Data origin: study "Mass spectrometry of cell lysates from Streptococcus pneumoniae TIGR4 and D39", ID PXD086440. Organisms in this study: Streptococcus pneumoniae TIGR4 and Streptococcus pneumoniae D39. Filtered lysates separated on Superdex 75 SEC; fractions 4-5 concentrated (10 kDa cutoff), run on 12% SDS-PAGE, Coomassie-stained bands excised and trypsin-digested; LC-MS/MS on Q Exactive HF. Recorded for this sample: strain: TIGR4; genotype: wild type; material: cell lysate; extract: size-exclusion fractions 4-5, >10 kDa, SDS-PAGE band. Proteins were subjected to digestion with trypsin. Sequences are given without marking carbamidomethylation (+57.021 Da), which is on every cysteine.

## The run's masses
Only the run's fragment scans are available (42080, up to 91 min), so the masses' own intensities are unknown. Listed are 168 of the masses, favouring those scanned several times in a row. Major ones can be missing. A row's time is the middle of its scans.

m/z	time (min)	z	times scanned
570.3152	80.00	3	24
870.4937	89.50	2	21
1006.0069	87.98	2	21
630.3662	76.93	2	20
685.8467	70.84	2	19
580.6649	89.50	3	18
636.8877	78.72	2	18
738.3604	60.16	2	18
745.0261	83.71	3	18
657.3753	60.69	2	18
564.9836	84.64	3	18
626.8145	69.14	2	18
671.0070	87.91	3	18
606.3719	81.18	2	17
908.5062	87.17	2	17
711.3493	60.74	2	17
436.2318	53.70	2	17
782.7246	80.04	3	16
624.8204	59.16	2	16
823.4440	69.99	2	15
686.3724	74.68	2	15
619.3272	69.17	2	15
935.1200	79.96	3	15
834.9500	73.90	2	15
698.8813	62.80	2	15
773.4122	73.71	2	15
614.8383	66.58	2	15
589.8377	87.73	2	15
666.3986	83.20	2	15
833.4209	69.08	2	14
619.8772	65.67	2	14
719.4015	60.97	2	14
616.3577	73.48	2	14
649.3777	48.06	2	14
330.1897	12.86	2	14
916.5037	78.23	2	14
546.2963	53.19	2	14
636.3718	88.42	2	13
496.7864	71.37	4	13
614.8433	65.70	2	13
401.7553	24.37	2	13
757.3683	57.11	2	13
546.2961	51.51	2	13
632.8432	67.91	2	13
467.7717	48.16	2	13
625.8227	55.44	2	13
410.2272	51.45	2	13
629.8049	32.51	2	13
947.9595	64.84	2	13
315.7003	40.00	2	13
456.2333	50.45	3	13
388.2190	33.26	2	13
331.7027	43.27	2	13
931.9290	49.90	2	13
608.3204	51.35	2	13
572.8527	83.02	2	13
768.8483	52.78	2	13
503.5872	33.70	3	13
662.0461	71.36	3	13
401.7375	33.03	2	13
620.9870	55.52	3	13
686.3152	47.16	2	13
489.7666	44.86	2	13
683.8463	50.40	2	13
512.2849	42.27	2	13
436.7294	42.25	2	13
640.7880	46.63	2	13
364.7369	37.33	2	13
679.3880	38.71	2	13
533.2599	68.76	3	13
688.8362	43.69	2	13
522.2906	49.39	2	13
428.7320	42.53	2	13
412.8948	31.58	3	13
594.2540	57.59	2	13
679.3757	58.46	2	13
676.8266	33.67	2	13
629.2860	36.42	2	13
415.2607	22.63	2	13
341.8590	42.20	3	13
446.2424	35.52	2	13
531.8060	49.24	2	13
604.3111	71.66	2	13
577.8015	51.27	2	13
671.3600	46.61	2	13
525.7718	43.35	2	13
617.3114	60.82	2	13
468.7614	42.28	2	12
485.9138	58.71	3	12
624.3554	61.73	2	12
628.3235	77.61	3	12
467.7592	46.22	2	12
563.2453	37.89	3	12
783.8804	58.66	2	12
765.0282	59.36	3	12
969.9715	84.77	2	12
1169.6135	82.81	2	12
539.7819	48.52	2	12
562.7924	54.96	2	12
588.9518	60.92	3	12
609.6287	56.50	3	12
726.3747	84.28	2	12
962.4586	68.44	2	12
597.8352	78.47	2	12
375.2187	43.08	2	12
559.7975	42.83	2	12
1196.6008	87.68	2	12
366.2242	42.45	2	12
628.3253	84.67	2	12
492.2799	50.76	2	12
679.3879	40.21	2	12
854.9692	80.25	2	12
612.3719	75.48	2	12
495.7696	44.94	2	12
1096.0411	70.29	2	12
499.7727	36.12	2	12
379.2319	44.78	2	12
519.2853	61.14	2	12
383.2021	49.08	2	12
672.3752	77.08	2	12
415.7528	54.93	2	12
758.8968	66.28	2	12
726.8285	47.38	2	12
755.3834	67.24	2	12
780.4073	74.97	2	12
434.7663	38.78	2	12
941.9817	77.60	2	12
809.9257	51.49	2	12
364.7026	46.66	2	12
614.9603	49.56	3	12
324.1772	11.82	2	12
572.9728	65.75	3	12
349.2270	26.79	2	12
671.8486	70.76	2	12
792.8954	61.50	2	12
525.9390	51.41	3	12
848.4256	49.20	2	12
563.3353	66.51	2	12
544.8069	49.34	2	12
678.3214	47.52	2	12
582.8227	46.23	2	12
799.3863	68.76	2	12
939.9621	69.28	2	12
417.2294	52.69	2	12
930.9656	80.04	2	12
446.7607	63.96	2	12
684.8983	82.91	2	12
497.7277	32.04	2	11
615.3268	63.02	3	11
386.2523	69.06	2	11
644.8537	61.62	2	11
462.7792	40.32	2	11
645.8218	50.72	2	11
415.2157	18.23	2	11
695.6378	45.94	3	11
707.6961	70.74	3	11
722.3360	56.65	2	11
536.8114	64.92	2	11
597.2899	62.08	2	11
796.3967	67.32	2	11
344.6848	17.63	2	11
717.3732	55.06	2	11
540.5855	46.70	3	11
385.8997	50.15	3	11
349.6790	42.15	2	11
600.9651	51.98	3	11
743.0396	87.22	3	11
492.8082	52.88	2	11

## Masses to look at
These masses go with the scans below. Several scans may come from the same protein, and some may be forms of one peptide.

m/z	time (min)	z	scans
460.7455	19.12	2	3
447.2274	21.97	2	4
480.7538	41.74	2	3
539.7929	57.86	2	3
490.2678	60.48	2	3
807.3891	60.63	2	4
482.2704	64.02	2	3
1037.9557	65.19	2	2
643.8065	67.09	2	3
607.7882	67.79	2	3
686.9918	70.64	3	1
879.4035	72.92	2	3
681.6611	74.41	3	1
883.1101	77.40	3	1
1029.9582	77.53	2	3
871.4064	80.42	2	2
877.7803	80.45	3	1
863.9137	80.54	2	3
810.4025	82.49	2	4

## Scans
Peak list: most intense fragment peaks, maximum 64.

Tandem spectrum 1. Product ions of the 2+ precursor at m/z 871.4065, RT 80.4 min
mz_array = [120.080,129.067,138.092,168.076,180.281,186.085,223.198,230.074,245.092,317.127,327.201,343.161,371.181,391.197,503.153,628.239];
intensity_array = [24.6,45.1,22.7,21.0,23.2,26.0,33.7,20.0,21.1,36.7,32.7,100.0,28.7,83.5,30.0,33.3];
Peaks accounted for: y3 +PM[Oxidation]K at 391.197, b2 +QG at 186.085, b3 +M at 317.127, y3-CH4SO at 327.201, b2-H2O at 168.076, b6-NH3 at 628.239, internal NDL at 343.161, imm F at 120.080
Assignment: QGMVNDLNAFFNPM[Oxidation]K
Assignment confidence: 60%
Protein: alpha-galactosidase (agaN, A0A0U0PRI9), if the peptide is right

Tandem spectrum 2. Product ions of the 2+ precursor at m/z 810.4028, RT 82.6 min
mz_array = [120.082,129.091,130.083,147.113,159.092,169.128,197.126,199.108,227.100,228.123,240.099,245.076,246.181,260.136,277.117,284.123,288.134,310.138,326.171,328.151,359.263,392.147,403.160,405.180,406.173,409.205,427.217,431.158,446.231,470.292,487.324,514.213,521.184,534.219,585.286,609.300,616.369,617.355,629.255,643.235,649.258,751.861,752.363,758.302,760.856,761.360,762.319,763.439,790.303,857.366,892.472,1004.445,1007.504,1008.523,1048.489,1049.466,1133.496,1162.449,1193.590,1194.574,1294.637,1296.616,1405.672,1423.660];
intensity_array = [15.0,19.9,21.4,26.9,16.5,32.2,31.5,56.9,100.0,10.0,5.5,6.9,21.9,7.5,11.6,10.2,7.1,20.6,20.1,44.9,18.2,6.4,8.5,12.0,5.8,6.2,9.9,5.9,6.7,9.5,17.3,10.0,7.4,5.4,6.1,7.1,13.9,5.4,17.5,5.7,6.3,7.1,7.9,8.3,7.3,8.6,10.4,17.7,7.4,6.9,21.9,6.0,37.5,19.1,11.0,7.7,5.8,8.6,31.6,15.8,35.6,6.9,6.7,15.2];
Peaks accounted for: y1 +K at 147.113, y2 +V at 246.181, y3 +L at 359.263, y4 +Q at 487.324, y5 +E at 616.369, y6 +F at 763.439, y7 +E at 892.472, y8 +D at 1007.504, y9 +W at 1193.590, y10 +T at 1294.637, y11 +E at 1423.660, y12²⁺ +P at 760.856, b2 +VP at 197.126, b3 +E at 326.171, b4 +T at 427.217, b7 +WDE at 857.366, b8 +F at 1004.445, b9 +E at 1133.496, y4-NH3 at 470.292, y11-H2O at 1405.672, y12-H2O²⁺ at 751.861, y12-NH3²⁺ at 752.363, b4-H2O at 409.205, internal PE-CO at 199.108, internal PE at 227.100, internal DE at 245.076, internal EF at 277.117, internal TW at 288.134, internal PET-H2O at 310.138, internal PET at 328.151, internal DEF at 392.147, internal TWD at 403.160, internal FEQ at 405.180, internal WDE at 431.158, internal DEFE at 521.184, internal EFEQ at 534.219, internal PETWD at 629.255, internal PETWDE at 758.302, imm F at 120.082, imm W at 159.092, y12²⁺ M+1 at 761.360
Assignment: VPETWDEFEQLVK
Assignment confidence: 99%
Protein: alpha-galactosidase (agaN, A0A0U0PRI9)

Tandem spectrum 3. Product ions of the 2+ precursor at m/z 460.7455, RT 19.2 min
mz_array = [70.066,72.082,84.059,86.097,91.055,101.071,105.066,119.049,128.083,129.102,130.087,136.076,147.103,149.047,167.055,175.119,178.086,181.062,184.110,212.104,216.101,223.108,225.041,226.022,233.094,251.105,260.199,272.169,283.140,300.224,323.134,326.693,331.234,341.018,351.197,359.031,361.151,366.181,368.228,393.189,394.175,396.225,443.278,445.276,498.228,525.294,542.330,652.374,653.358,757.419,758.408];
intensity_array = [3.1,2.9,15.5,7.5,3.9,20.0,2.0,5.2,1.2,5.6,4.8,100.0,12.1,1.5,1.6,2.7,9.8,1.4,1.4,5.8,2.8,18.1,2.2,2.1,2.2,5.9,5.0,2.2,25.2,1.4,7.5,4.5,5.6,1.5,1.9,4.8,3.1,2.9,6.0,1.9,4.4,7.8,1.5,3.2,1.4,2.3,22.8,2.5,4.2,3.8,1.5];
Peaks accounted for: y2 +IK at 260.199, y3 +A at 331.234, y4 +N at 445.276, y5 +P at 542.330, y7 +SQ at 757.419, b2 +YS at 251.105, y1-H2O at 129.102, y1-NH3 at 130.087, y6-NH3 at 653.358, b2-H2O at 233.094, b3-H2O at 361.151, a2 at 223.108, internal PN-CO at 184.110, internal PN at 212.104, internal PNA at 283.140, internal PNAI at 396.225, imm P at 70.066, imm L/I at 86.097, imm Q at 101.071, imm Y at 136.076
Assignment: YSQPNAIK
Assignment confidence: 99%
Protein: alpha-galactosidase (agaN, A0A0U0PRI9)

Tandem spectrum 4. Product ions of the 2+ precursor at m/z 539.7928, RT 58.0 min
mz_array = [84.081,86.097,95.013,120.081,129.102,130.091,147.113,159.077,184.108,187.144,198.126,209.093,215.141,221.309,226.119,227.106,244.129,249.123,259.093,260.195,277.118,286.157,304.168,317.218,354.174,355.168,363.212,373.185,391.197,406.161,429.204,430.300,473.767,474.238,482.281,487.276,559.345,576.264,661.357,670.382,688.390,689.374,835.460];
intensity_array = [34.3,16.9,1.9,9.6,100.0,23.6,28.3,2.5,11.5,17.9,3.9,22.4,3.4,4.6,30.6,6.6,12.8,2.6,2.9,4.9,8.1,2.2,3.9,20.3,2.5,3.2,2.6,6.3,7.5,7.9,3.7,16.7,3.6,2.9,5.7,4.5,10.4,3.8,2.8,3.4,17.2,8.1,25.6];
Peaks accounted for: y1 +K at 147.113, y2 +L at 260.195, y3 +G at 317.218, y4 +L at 430.300, y5 +E at 559.345, y6 +E at 688.390, y7 +F at 835.460, y8²⁺ +K at 482.281, b2 +DK at 244.129, b3 +F at 391.197, y1-H2O at 129.102, y6-H2O at 670.382, y8-NH3²⁺ at 473.767, b2-H2O at 226.119, b2-NH3 at 227.106, b3-H2O at 373.185, internal FE-CO at 249.123, internal EE at 259.093, internal FE at 277.118, internal FEE at 406.161, imm K-NH3 at 84.081, imm L/I at 86.097, imm F at 120.081
Assignment: DKFEELGLK
Assignment confidence: 99%
Protein: alpha-galactosidase (agaN, A0A0U0PRI9)

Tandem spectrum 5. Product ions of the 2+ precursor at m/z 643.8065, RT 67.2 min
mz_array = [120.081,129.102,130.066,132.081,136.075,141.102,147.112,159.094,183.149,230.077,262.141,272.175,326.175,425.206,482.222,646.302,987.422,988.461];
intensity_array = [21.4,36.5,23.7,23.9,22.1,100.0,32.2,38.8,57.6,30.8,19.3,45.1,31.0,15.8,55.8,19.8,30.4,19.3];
Peaks accounted for: y1 +K at 147.112, y2 +D at 262.141, y3 +Y at 425.206, y4 +G at 482.222, y8 at 987.422, y1-H2O at 129.102, a2 at 272.175, internal DN at 230.077, imm Y at 136.075, imm W at 159.094
Assignment: LWDNLYGYDK
Assignment confidence: 99%
Protein: Choline binding protein E (cbpE, A0A0H2UPM5)

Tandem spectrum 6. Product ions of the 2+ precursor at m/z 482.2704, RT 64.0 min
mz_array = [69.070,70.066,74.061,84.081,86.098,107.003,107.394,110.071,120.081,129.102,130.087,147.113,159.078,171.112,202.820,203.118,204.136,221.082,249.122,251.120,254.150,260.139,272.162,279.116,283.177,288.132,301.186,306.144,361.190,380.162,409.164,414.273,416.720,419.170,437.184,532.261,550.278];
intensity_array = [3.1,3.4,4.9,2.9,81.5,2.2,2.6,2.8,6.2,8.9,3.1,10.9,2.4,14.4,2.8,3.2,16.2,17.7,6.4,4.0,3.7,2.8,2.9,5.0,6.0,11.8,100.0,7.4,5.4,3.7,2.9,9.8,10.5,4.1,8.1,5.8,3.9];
Peaks accounted for: y1 +K at 147.113, y2 +G at 204.136, y3 +P at 301.186, y4 +I at 414.273, b2 +IG at 171.112, b3 +T at 272.162, b5 +FM at 550.278, y1-H2O at 129.102, y1-NH3 at 130.087, y3-H2O at 283.177, y8-H2O²⁺ at 416.720, b3-H2O at 254.150, b5-H2O at 532.261, internal GT at 159.078, internal TF at 249.122, internal FM-CO at 251.120, internal FM at 279.116, internal GTF at 306.144, imm P at 70.066, imm T at 74.061, imm K-NH3 at 84.081, imm L/I at 86.098, imm F at 120.081
Assignment: IGTFMIPGK
Assignment confidence: 99%
Protein: alpha-galactosidase (agaN, A0A0U0PRI9)

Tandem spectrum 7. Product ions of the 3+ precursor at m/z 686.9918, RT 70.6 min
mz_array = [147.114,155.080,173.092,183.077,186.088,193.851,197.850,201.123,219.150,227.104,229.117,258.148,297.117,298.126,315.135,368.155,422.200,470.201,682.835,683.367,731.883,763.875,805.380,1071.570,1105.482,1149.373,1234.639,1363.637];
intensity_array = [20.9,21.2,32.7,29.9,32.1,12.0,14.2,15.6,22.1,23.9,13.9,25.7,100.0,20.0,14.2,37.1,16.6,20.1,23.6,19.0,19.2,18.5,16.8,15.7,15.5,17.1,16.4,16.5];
Peaks accounted for: y1 +K at 147.114, y3 +M[Oxidation]Q at 422.200, y12²⁺ at 763.875, b3 +EAN at 315.135, y2-NH3 at 258.148, b2-H2O at 183.077, b3-H2O at 297.117, b4-H2O at 368.155, a2 at 173.092, internal AN at 186.088, internal VE-CO at 201.123, internal PE at 227.104, internal VE at 229.117
Assignment: EANAFVEYMTRPEVM[Oxidation]QK
Assignment confidence: 50%
Close rivals: EANAFVEYM[Oxidation]TRPEVMQK, probability 35%
Same sequence; the site is what is uncertain.
Protein: alpha-galactosidase (agaN, A0A0U0PRI9)

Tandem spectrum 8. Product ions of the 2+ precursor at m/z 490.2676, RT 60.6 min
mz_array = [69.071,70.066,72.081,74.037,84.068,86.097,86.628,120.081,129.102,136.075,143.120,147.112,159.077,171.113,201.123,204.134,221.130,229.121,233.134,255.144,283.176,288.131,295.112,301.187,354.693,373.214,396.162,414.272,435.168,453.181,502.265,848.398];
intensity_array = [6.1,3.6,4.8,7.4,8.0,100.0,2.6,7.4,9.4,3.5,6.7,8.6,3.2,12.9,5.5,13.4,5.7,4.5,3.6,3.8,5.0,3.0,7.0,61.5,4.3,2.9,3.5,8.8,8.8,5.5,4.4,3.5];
Compared with scan 6, the neutral mass is about 15.99 Da heavier. The peaks in common include that scan's b2, y1, y2, y3 and y4.
Peaks accounted for: y1 +K at 147.112, y2 +G at 204.134, y3 +P at 301.187, y4 +I at 414.272, y6²⁺ +FM[Oxidation] at 354.693, b2 +IG at 171.113, y1-H2O at 129.102, y3-H2O at 283.176, b5-CH4SO at 502.265, a2 at 143.120, internal GT at 159.077, internal FM[Oxidation] at 295.112, internal TFM[Oxidation] at 396.162, internal GTFM[Oxidation] at 453.181, imm P at 70.066, imm L/I at 86.097, imm F at 120.081
Assignment: IGTFM[Oxidation]IPGK
Assignment confidence: 99%
Protein: alpha-galactosidase (agaN, A0A0U0PRI9)

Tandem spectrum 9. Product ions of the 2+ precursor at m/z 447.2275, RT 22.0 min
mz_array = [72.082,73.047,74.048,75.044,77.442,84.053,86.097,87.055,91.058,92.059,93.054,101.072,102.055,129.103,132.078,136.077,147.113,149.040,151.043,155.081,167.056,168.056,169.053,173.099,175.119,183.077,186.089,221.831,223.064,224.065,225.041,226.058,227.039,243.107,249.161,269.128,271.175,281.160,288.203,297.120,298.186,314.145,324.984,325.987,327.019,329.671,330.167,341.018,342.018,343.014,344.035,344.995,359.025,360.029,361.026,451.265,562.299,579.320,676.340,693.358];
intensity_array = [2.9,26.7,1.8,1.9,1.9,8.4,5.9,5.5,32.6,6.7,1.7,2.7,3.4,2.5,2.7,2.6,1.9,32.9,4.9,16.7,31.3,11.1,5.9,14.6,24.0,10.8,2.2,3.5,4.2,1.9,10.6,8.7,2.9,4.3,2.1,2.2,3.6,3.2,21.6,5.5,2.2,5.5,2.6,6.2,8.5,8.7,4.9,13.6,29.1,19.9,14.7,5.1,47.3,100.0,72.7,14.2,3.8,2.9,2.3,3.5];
Peaks accounted for: y1 +R at 175.119, y2 +L at 288.203, y3 +Y at 451.265, y4 +Q at 579.320, y5 +N at 693.358, y2-NH3 at 271.175, y4-NH3 at 562.299, y5-NH3 at 676.340, b2-H2O at 183.077, b3-H2O at 297.120, a1 at 102.055, imm L/I at 86.097, imm N at 87.055, imm Q at 101.072, imm Y at 136.077
Assignment: EANQYLR
Assignment confidence: 90%
Protein: alpha-galactosidase (agaN, A0A0U0PRI9)

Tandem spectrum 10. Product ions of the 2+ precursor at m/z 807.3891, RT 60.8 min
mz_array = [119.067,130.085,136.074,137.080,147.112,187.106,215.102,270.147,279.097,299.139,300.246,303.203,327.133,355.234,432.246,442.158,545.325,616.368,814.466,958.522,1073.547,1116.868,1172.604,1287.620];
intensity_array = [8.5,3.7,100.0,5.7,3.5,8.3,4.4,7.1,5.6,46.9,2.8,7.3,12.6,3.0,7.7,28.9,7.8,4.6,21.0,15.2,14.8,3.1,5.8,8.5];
Peaks accounted for: y1 +K at 147.112, y3 +GV at 303.203, y4 +E at 432.246, y5 +I at 545.325, y6 +A at 616.368, y8 +PT at 814.466, y10 +GS at 958.522, y11 +D at 1073.547, y12 +V at 1172.604, y13 +D at 1287.620, b2 +YY at 327.133, b3 +D at 442.158, y1-NH3 at 130.085, a2 at 299.139, internal DV-CO at 187.106, internal DV at 215.102, internal YD at 279.097, imm Y at 136.074, imm Y M+1 at 137.080
Assignment: YYDVDGSPTAIEGVK
Assignment confidence: 99%
Protein: alpha-galactosidase (agaN, A0A0U0PRI9)

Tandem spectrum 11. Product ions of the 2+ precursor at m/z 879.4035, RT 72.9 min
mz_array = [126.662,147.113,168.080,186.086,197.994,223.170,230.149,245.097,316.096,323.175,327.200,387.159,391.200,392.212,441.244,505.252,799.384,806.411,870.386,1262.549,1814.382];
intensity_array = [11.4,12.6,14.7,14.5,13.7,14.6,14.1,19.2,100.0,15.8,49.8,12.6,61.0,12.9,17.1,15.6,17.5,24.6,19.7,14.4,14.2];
Peaks accounted for: y1 +K at 147.113, y3 +PM[Oxidation] at 391.200, y4 +N at 505.252, y6 +FF at 799.384, b2 +QG at 186.086, y2-CH4SO at 230.149, y3-CH4SO at 327.200, y4-CH4SO at 441.244, b2-H2O at 168.080, b3-NH3 at 316.096, parent-H2O²⁺ at 870.386, internal PM[Oxidation] at 245.097
Assignment: QGM[Oxidation]VNDLNAFFNPM[Oxidation]K
Assignment confidence: 90%
Protein: alpha-galactosidase (agaN, A0A0U0PRI9)

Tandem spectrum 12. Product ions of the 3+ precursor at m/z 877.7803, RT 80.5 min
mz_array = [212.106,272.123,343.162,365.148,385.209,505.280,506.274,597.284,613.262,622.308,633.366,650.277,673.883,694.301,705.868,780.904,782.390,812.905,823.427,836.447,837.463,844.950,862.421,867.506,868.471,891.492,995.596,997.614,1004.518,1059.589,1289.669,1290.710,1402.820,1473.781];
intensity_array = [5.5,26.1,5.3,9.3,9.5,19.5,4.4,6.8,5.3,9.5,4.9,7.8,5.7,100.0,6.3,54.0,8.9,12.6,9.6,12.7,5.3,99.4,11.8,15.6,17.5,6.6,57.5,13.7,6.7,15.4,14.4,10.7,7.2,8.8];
Peaks accounted for: y4 at 505.280, y5 +K at 633.366, y8 +NEQ at 1004.518, y11 +TAI at 1289.669, y13 +AI at 1473.781, b3 +GDV at 272.123, b4 +L at 385.209
Assignment: GDVLMTPNGSWAITAINEQKPNFK
Assignment confidence: 90%
Protein: alpha-galactosidase (agaN, A0A0U0PRI9)

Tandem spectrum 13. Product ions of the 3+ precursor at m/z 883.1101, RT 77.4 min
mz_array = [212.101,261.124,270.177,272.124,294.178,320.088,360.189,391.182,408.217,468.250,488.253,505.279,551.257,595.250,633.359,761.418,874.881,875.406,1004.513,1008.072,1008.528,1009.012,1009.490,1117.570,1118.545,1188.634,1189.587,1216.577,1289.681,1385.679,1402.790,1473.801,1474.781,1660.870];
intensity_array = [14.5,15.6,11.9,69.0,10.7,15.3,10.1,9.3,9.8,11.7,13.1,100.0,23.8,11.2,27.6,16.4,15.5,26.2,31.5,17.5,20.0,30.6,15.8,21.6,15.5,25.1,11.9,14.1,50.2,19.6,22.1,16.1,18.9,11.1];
Against scan 12, this peptide measures about 15.99 Da heavier. The peaks in common include scan 12's b3, y4, y8, y11 and y13.
Peaks accounted for: y2 +FK at 294.178, y3 +N at 408.217, y4 +P at 505.279, y6 +QK at 761.418, y8 +NE at 1004.513, y10 +AI at 1188.634, y11 +T at 1289.681, y12 +I at 1402.790, y13 +A at 1473.801, b3 +GDV at 272.124, y4-NH3 at 488.253, internal PN at 212.101, internal LM[Oxidation] at 261.124
Assignment: GDVLM[Oxidation]TPNGSWAITAINEQKPNFK
Assignment confidence: 90%
Protein: alpha-galactosidase (agaN, A0A0U0PRI9)

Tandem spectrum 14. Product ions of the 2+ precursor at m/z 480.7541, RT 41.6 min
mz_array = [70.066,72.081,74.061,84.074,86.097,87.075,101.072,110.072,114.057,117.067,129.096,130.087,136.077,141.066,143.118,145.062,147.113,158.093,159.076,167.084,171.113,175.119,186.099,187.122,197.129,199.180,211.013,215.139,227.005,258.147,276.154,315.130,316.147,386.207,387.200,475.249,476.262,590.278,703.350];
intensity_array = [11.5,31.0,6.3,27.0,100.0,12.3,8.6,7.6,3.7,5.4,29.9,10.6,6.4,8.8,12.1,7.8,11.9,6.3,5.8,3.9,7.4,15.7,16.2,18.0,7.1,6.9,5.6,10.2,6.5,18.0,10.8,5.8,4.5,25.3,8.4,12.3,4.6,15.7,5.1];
Peaks accounted for: y1 +K at 147.113, y2 +E at 276.154, y4 +AQ at 475.249, y5 +D at 590.278, y6 +I at 703.350, b2 +SG at 145.062, b3 +L at 258.147, y1-NH3 at 130.087, y3-H2O at 386.207, a2 at 117.067, internal GL-CO at 143.118, internal GL at 171.113, internal DAQ at 315.130, imm L/I at 86.097, imm Q at 101.072
Assignment: SGLIDAQEK
Assignment confidence: 99%
Protein: PhoH-like protein (SPD_0838, A0A0H2ZMV3)

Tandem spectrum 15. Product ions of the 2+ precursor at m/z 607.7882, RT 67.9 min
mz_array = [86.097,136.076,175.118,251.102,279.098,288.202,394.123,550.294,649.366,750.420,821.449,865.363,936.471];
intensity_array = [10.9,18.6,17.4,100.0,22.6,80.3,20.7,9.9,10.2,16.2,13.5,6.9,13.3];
Peaks accounted for: y1 +R at 175.118, y2 +I at 288.202, y4 +FD at 550.294, y5 +V at 649.366, y6 +T at 750.420, y7 +A at 821.449, y8 +D at 936.471, b2 +DY at 279.098, b3 +D at 394.123, a2 at 251.102, imm L/I at 86.097, imm Y at 136.076
Assignment: DYDATVFDIR
Assignment confidence: 99%
Protein: Choline binding protein E (cbpE, A0A0H2UPM5)

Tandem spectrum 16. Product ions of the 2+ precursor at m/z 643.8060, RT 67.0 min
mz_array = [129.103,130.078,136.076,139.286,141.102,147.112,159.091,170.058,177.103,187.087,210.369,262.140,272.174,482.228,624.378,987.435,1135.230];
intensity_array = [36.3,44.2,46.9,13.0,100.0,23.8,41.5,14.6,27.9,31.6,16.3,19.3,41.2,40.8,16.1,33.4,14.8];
The same precursor as scan 5 and at about the same time. The peaks in common include scan 5's y1, y2, y4 and y8.
Peaks accounted for: y1 +K at 147.112, y2 +D at 262.140, y4 +GY at 482.228, y8 at 987.435, y1-H2O at 129.103, a2 at 272.174, imm Y at 136.076, imm W at 159.091
Assignment: LWDNLYGYDK
Assignment confidence: 90%
Protein: Choline binding protein E (cbpE, A0A0H2UPM5)

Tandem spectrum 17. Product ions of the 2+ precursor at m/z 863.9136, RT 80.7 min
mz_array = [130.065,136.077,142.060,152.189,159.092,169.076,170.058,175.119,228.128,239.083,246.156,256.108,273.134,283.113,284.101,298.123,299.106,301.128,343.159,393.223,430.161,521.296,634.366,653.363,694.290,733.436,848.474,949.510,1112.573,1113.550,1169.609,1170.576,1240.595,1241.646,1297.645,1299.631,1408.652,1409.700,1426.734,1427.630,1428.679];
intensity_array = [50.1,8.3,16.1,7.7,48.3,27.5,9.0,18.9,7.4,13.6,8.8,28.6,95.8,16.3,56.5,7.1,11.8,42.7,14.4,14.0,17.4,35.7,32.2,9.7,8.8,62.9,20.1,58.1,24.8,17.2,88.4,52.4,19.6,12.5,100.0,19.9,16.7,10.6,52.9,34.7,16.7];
Peaks accounted for: y1 +R at 175.119, y2 +A at 246.156, y3 +F at 393.223, y6 +IGA at 634.366, y7 +V at 733.436, y9 +TD at 949.510, y10 +Y at 1112.573, y13 +GAG at 1297.645, b2 +NW at 301.128, b2-NH3 at 284.101, a2 at 273.134, imm Y at 136.077, imm W at 159.092
Assignment: NWEGAGYTDVIGAFAR
Assignment confidence: 99%
Protein: alpha-galactosidase (agaN, A0A0U0PRI9)

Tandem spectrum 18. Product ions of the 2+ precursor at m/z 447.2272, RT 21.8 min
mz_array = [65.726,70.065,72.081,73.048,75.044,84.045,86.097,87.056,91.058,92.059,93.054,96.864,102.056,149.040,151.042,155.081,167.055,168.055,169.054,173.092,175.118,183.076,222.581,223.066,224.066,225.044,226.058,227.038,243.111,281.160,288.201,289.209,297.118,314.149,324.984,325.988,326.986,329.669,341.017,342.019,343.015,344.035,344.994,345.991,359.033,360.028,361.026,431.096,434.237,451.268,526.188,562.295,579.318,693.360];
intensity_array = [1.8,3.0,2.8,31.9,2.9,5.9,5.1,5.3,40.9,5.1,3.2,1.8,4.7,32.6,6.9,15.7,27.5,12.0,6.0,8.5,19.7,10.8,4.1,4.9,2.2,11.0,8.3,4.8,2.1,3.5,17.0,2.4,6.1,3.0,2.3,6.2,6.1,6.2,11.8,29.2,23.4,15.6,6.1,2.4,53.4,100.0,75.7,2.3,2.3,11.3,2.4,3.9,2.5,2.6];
Same precursor as scan 9 and at about the same time. Recurring here: scan 9's y1, y2, y3, y4 and y5.
Peaks accounted for: y1 +R at 175.118, y2 +L at 288.201, y3 +Y at 451.268, y4 +Q at 579.318, y5 +N at 693.360, y3-NH3 at 434.237, y4-NH3 at 562.295, b2-H2O at 183.076, b3-H2O at 297.118, a1 at 102.056, a2 at 173.092, imm E-H2O at 84.045, imm L/I at 86.097, imm N at 87.056
Assignment: EANQYLR
Assignment confidence: 90%
Protein: alpha-galactosidase (agaN, A0A0U0PRI9)

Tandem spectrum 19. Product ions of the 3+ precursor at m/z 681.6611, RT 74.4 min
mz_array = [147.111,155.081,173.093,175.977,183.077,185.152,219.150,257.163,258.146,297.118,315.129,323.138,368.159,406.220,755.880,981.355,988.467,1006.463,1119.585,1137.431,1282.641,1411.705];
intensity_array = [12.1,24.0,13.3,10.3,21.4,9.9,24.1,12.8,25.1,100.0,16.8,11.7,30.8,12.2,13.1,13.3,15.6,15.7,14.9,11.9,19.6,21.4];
Peaks accounted for: y1 +K at 147.111, y3 +MQ at 406.220, y9 at 1119.585, y10 +Y at 1282.641, y11 +E at 1411.705, y12²⁺ +V at 755.880, b3 +EAN at 315.129, y2-H2O at 257.163, y2-NH3 at 258.146, b2-H2O at 183.077, b3-H2O at 297.118, b4-H2O at 368.159, a2 at 173.093
Assignment: EANAFVEYMTRPEVMQK
Assignment confidence: 90%
Protein: alpha-galactosidase (agaN, A0A0U0PRI9)

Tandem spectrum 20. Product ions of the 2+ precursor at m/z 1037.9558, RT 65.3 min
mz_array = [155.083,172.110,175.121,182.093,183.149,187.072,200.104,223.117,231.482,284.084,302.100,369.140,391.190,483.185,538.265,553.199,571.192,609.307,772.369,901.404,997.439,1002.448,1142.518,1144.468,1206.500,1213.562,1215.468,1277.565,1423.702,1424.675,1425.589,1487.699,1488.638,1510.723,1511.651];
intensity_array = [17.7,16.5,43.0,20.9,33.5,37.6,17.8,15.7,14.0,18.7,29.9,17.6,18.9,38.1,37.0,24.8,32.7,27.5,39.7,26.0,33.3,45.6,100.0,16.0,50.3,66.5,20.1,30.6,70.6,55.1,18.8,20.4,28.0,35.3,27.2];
Peaks accounted for: y1 +R at 175.121, y3 +TD at 391.190, y4 +F at 538.265, y5 +A at 609.307, y6 +Y at 772.369, y7 +E at 901.404, y8 +T at 1002.448, y10 +GM[Oxidation] at 1206.500, y11 +A at 1277.565, y13 +PL at 1487.699, b2 +QA at 200.104, y10-CH4SO at 1142.518, y11-CH4SO at 1213.562, y13-CH4SO at 1423.702, y14-CH4SO at 1510.723, b2-H2O at 182.093, b4-NH3 at 369.140, b5-H2O at 483.185, b6-NH3 at 571.192, a2 at 172.110, internal GE at 187.072, internal GED at 302.100
Assignment: QAGEDSPLAGM[Oxidation]TEYAFTDR
Assignment confidence: 99%
Protein: alpha-galactosidase (agaN, A0A0U0PRI9)

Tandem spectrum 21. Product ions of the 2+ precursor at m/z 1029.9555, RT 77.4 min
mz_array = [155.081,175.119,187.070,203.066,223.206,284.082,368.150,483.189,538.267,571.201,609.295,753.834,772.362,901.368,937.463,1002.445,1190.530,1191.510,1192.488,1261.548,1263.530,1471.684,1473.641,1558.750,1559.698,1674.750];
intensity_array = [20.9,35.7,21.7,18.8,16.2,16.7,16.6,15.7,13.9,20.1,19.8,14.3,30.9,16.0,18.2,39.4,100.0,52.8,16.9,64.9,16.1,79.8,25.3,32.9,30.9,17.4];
Compared with scan 20, the neutral mass is about 16.00 Da lighter. Shared peaks include scan 20's y1, y4, y5, y6 and y8. Moved by the same mass: that scan's y11 to 1261.548, y13 to 1471.684.
Peaks accounted for: y1 +R at 175.119, y4 +FTD at 538.267, y5 +A at 609.295, y6 +Y at 772.362, y8 +TE at 1002.445, y10 +GM at 1190.530, y11 +A at 1261.548, y13 +PL at 1471.684, y14 +S at 1558.750, b4-H2O at 368.150, b5-H2O at 483.189, b6-NH3 at 571.201, internal GE at 187.070, internal DS at 203.066
Assignment: QAGEDSPLAGMTEYAFTDR
Assignment confidence: 99%
Protein: alpha-galactosidase (agaN, A0A0U0PRI9)

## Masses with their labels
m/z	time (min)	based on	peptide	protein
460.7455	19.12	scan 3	YSQPNAIK	agaN
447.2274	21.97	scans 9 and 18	EANQYLR	agaN
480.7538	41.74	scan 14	SGLIDAQEK	PhoH-like protein (A0A0H2ZMV3)
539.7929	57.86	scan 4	DKFEELGLK	agaN
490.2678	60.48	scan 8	IGTFM[Oxidation]IPGK	agaN
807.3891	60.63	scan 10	YYDVDGSPTAIEGVK	agaN
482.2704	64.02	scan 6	IGTFMIPGK	agaN
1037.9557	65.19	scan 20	QAGEDSPLAGM[Oxidation]TEYAFTDR	agaN
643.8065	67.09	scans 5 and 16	LWDNLYGYDK	cbpE
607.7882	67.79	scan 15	DYDATVFDIR	cbpE
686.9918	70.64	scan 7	EANAFVEYMTRPEVM[Oxidation]QK (site uncertain)	agaN
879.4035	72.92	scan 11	QGM[Oxidation]VNDLNAFFNPM[Oxidation]K	agaN
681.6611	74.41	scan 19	EANAFVEYMTRPEVMQK	agaN
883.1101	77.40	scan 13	GDVLM[Oxidation]TPNGSWAITAINEQKPNFK	agaN
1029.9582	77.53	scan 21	QAGEDSPLAGMTEYAFTDR	agaN
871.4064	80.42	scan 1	QGMVNDLNAFFNPM[Oxidation]K (uncertain)	agaN, if the peptide is right
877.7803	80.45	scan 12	GDVLMTPNGSWAITAINEQKPNFK	agaN
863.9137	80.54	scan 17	NWEGAGYTDVIGAFAR	agaN
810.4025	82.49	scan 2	VPETWDEFEQLVK	agaN

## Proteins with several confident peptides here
- Scans 2, 3, 4, 6, 7, 8, 9, 10, 11, 12, 13, 17, 18, 19, 20 and 21: 11 peptides of alpha-galactosidase (agaN, A0A0U0PRI9). These scans cover residues 678-699, 736-750, 775-823, 849-899 and 928-942 of its 946 residues. Scan 1 may belong here too.
- Scans 5, 15 and 16: 2 peptides of Choline binding protein E (cbpE, A0A0H2UPM5). These scans cover residues 147-156 and 309-318 of its 627 residues.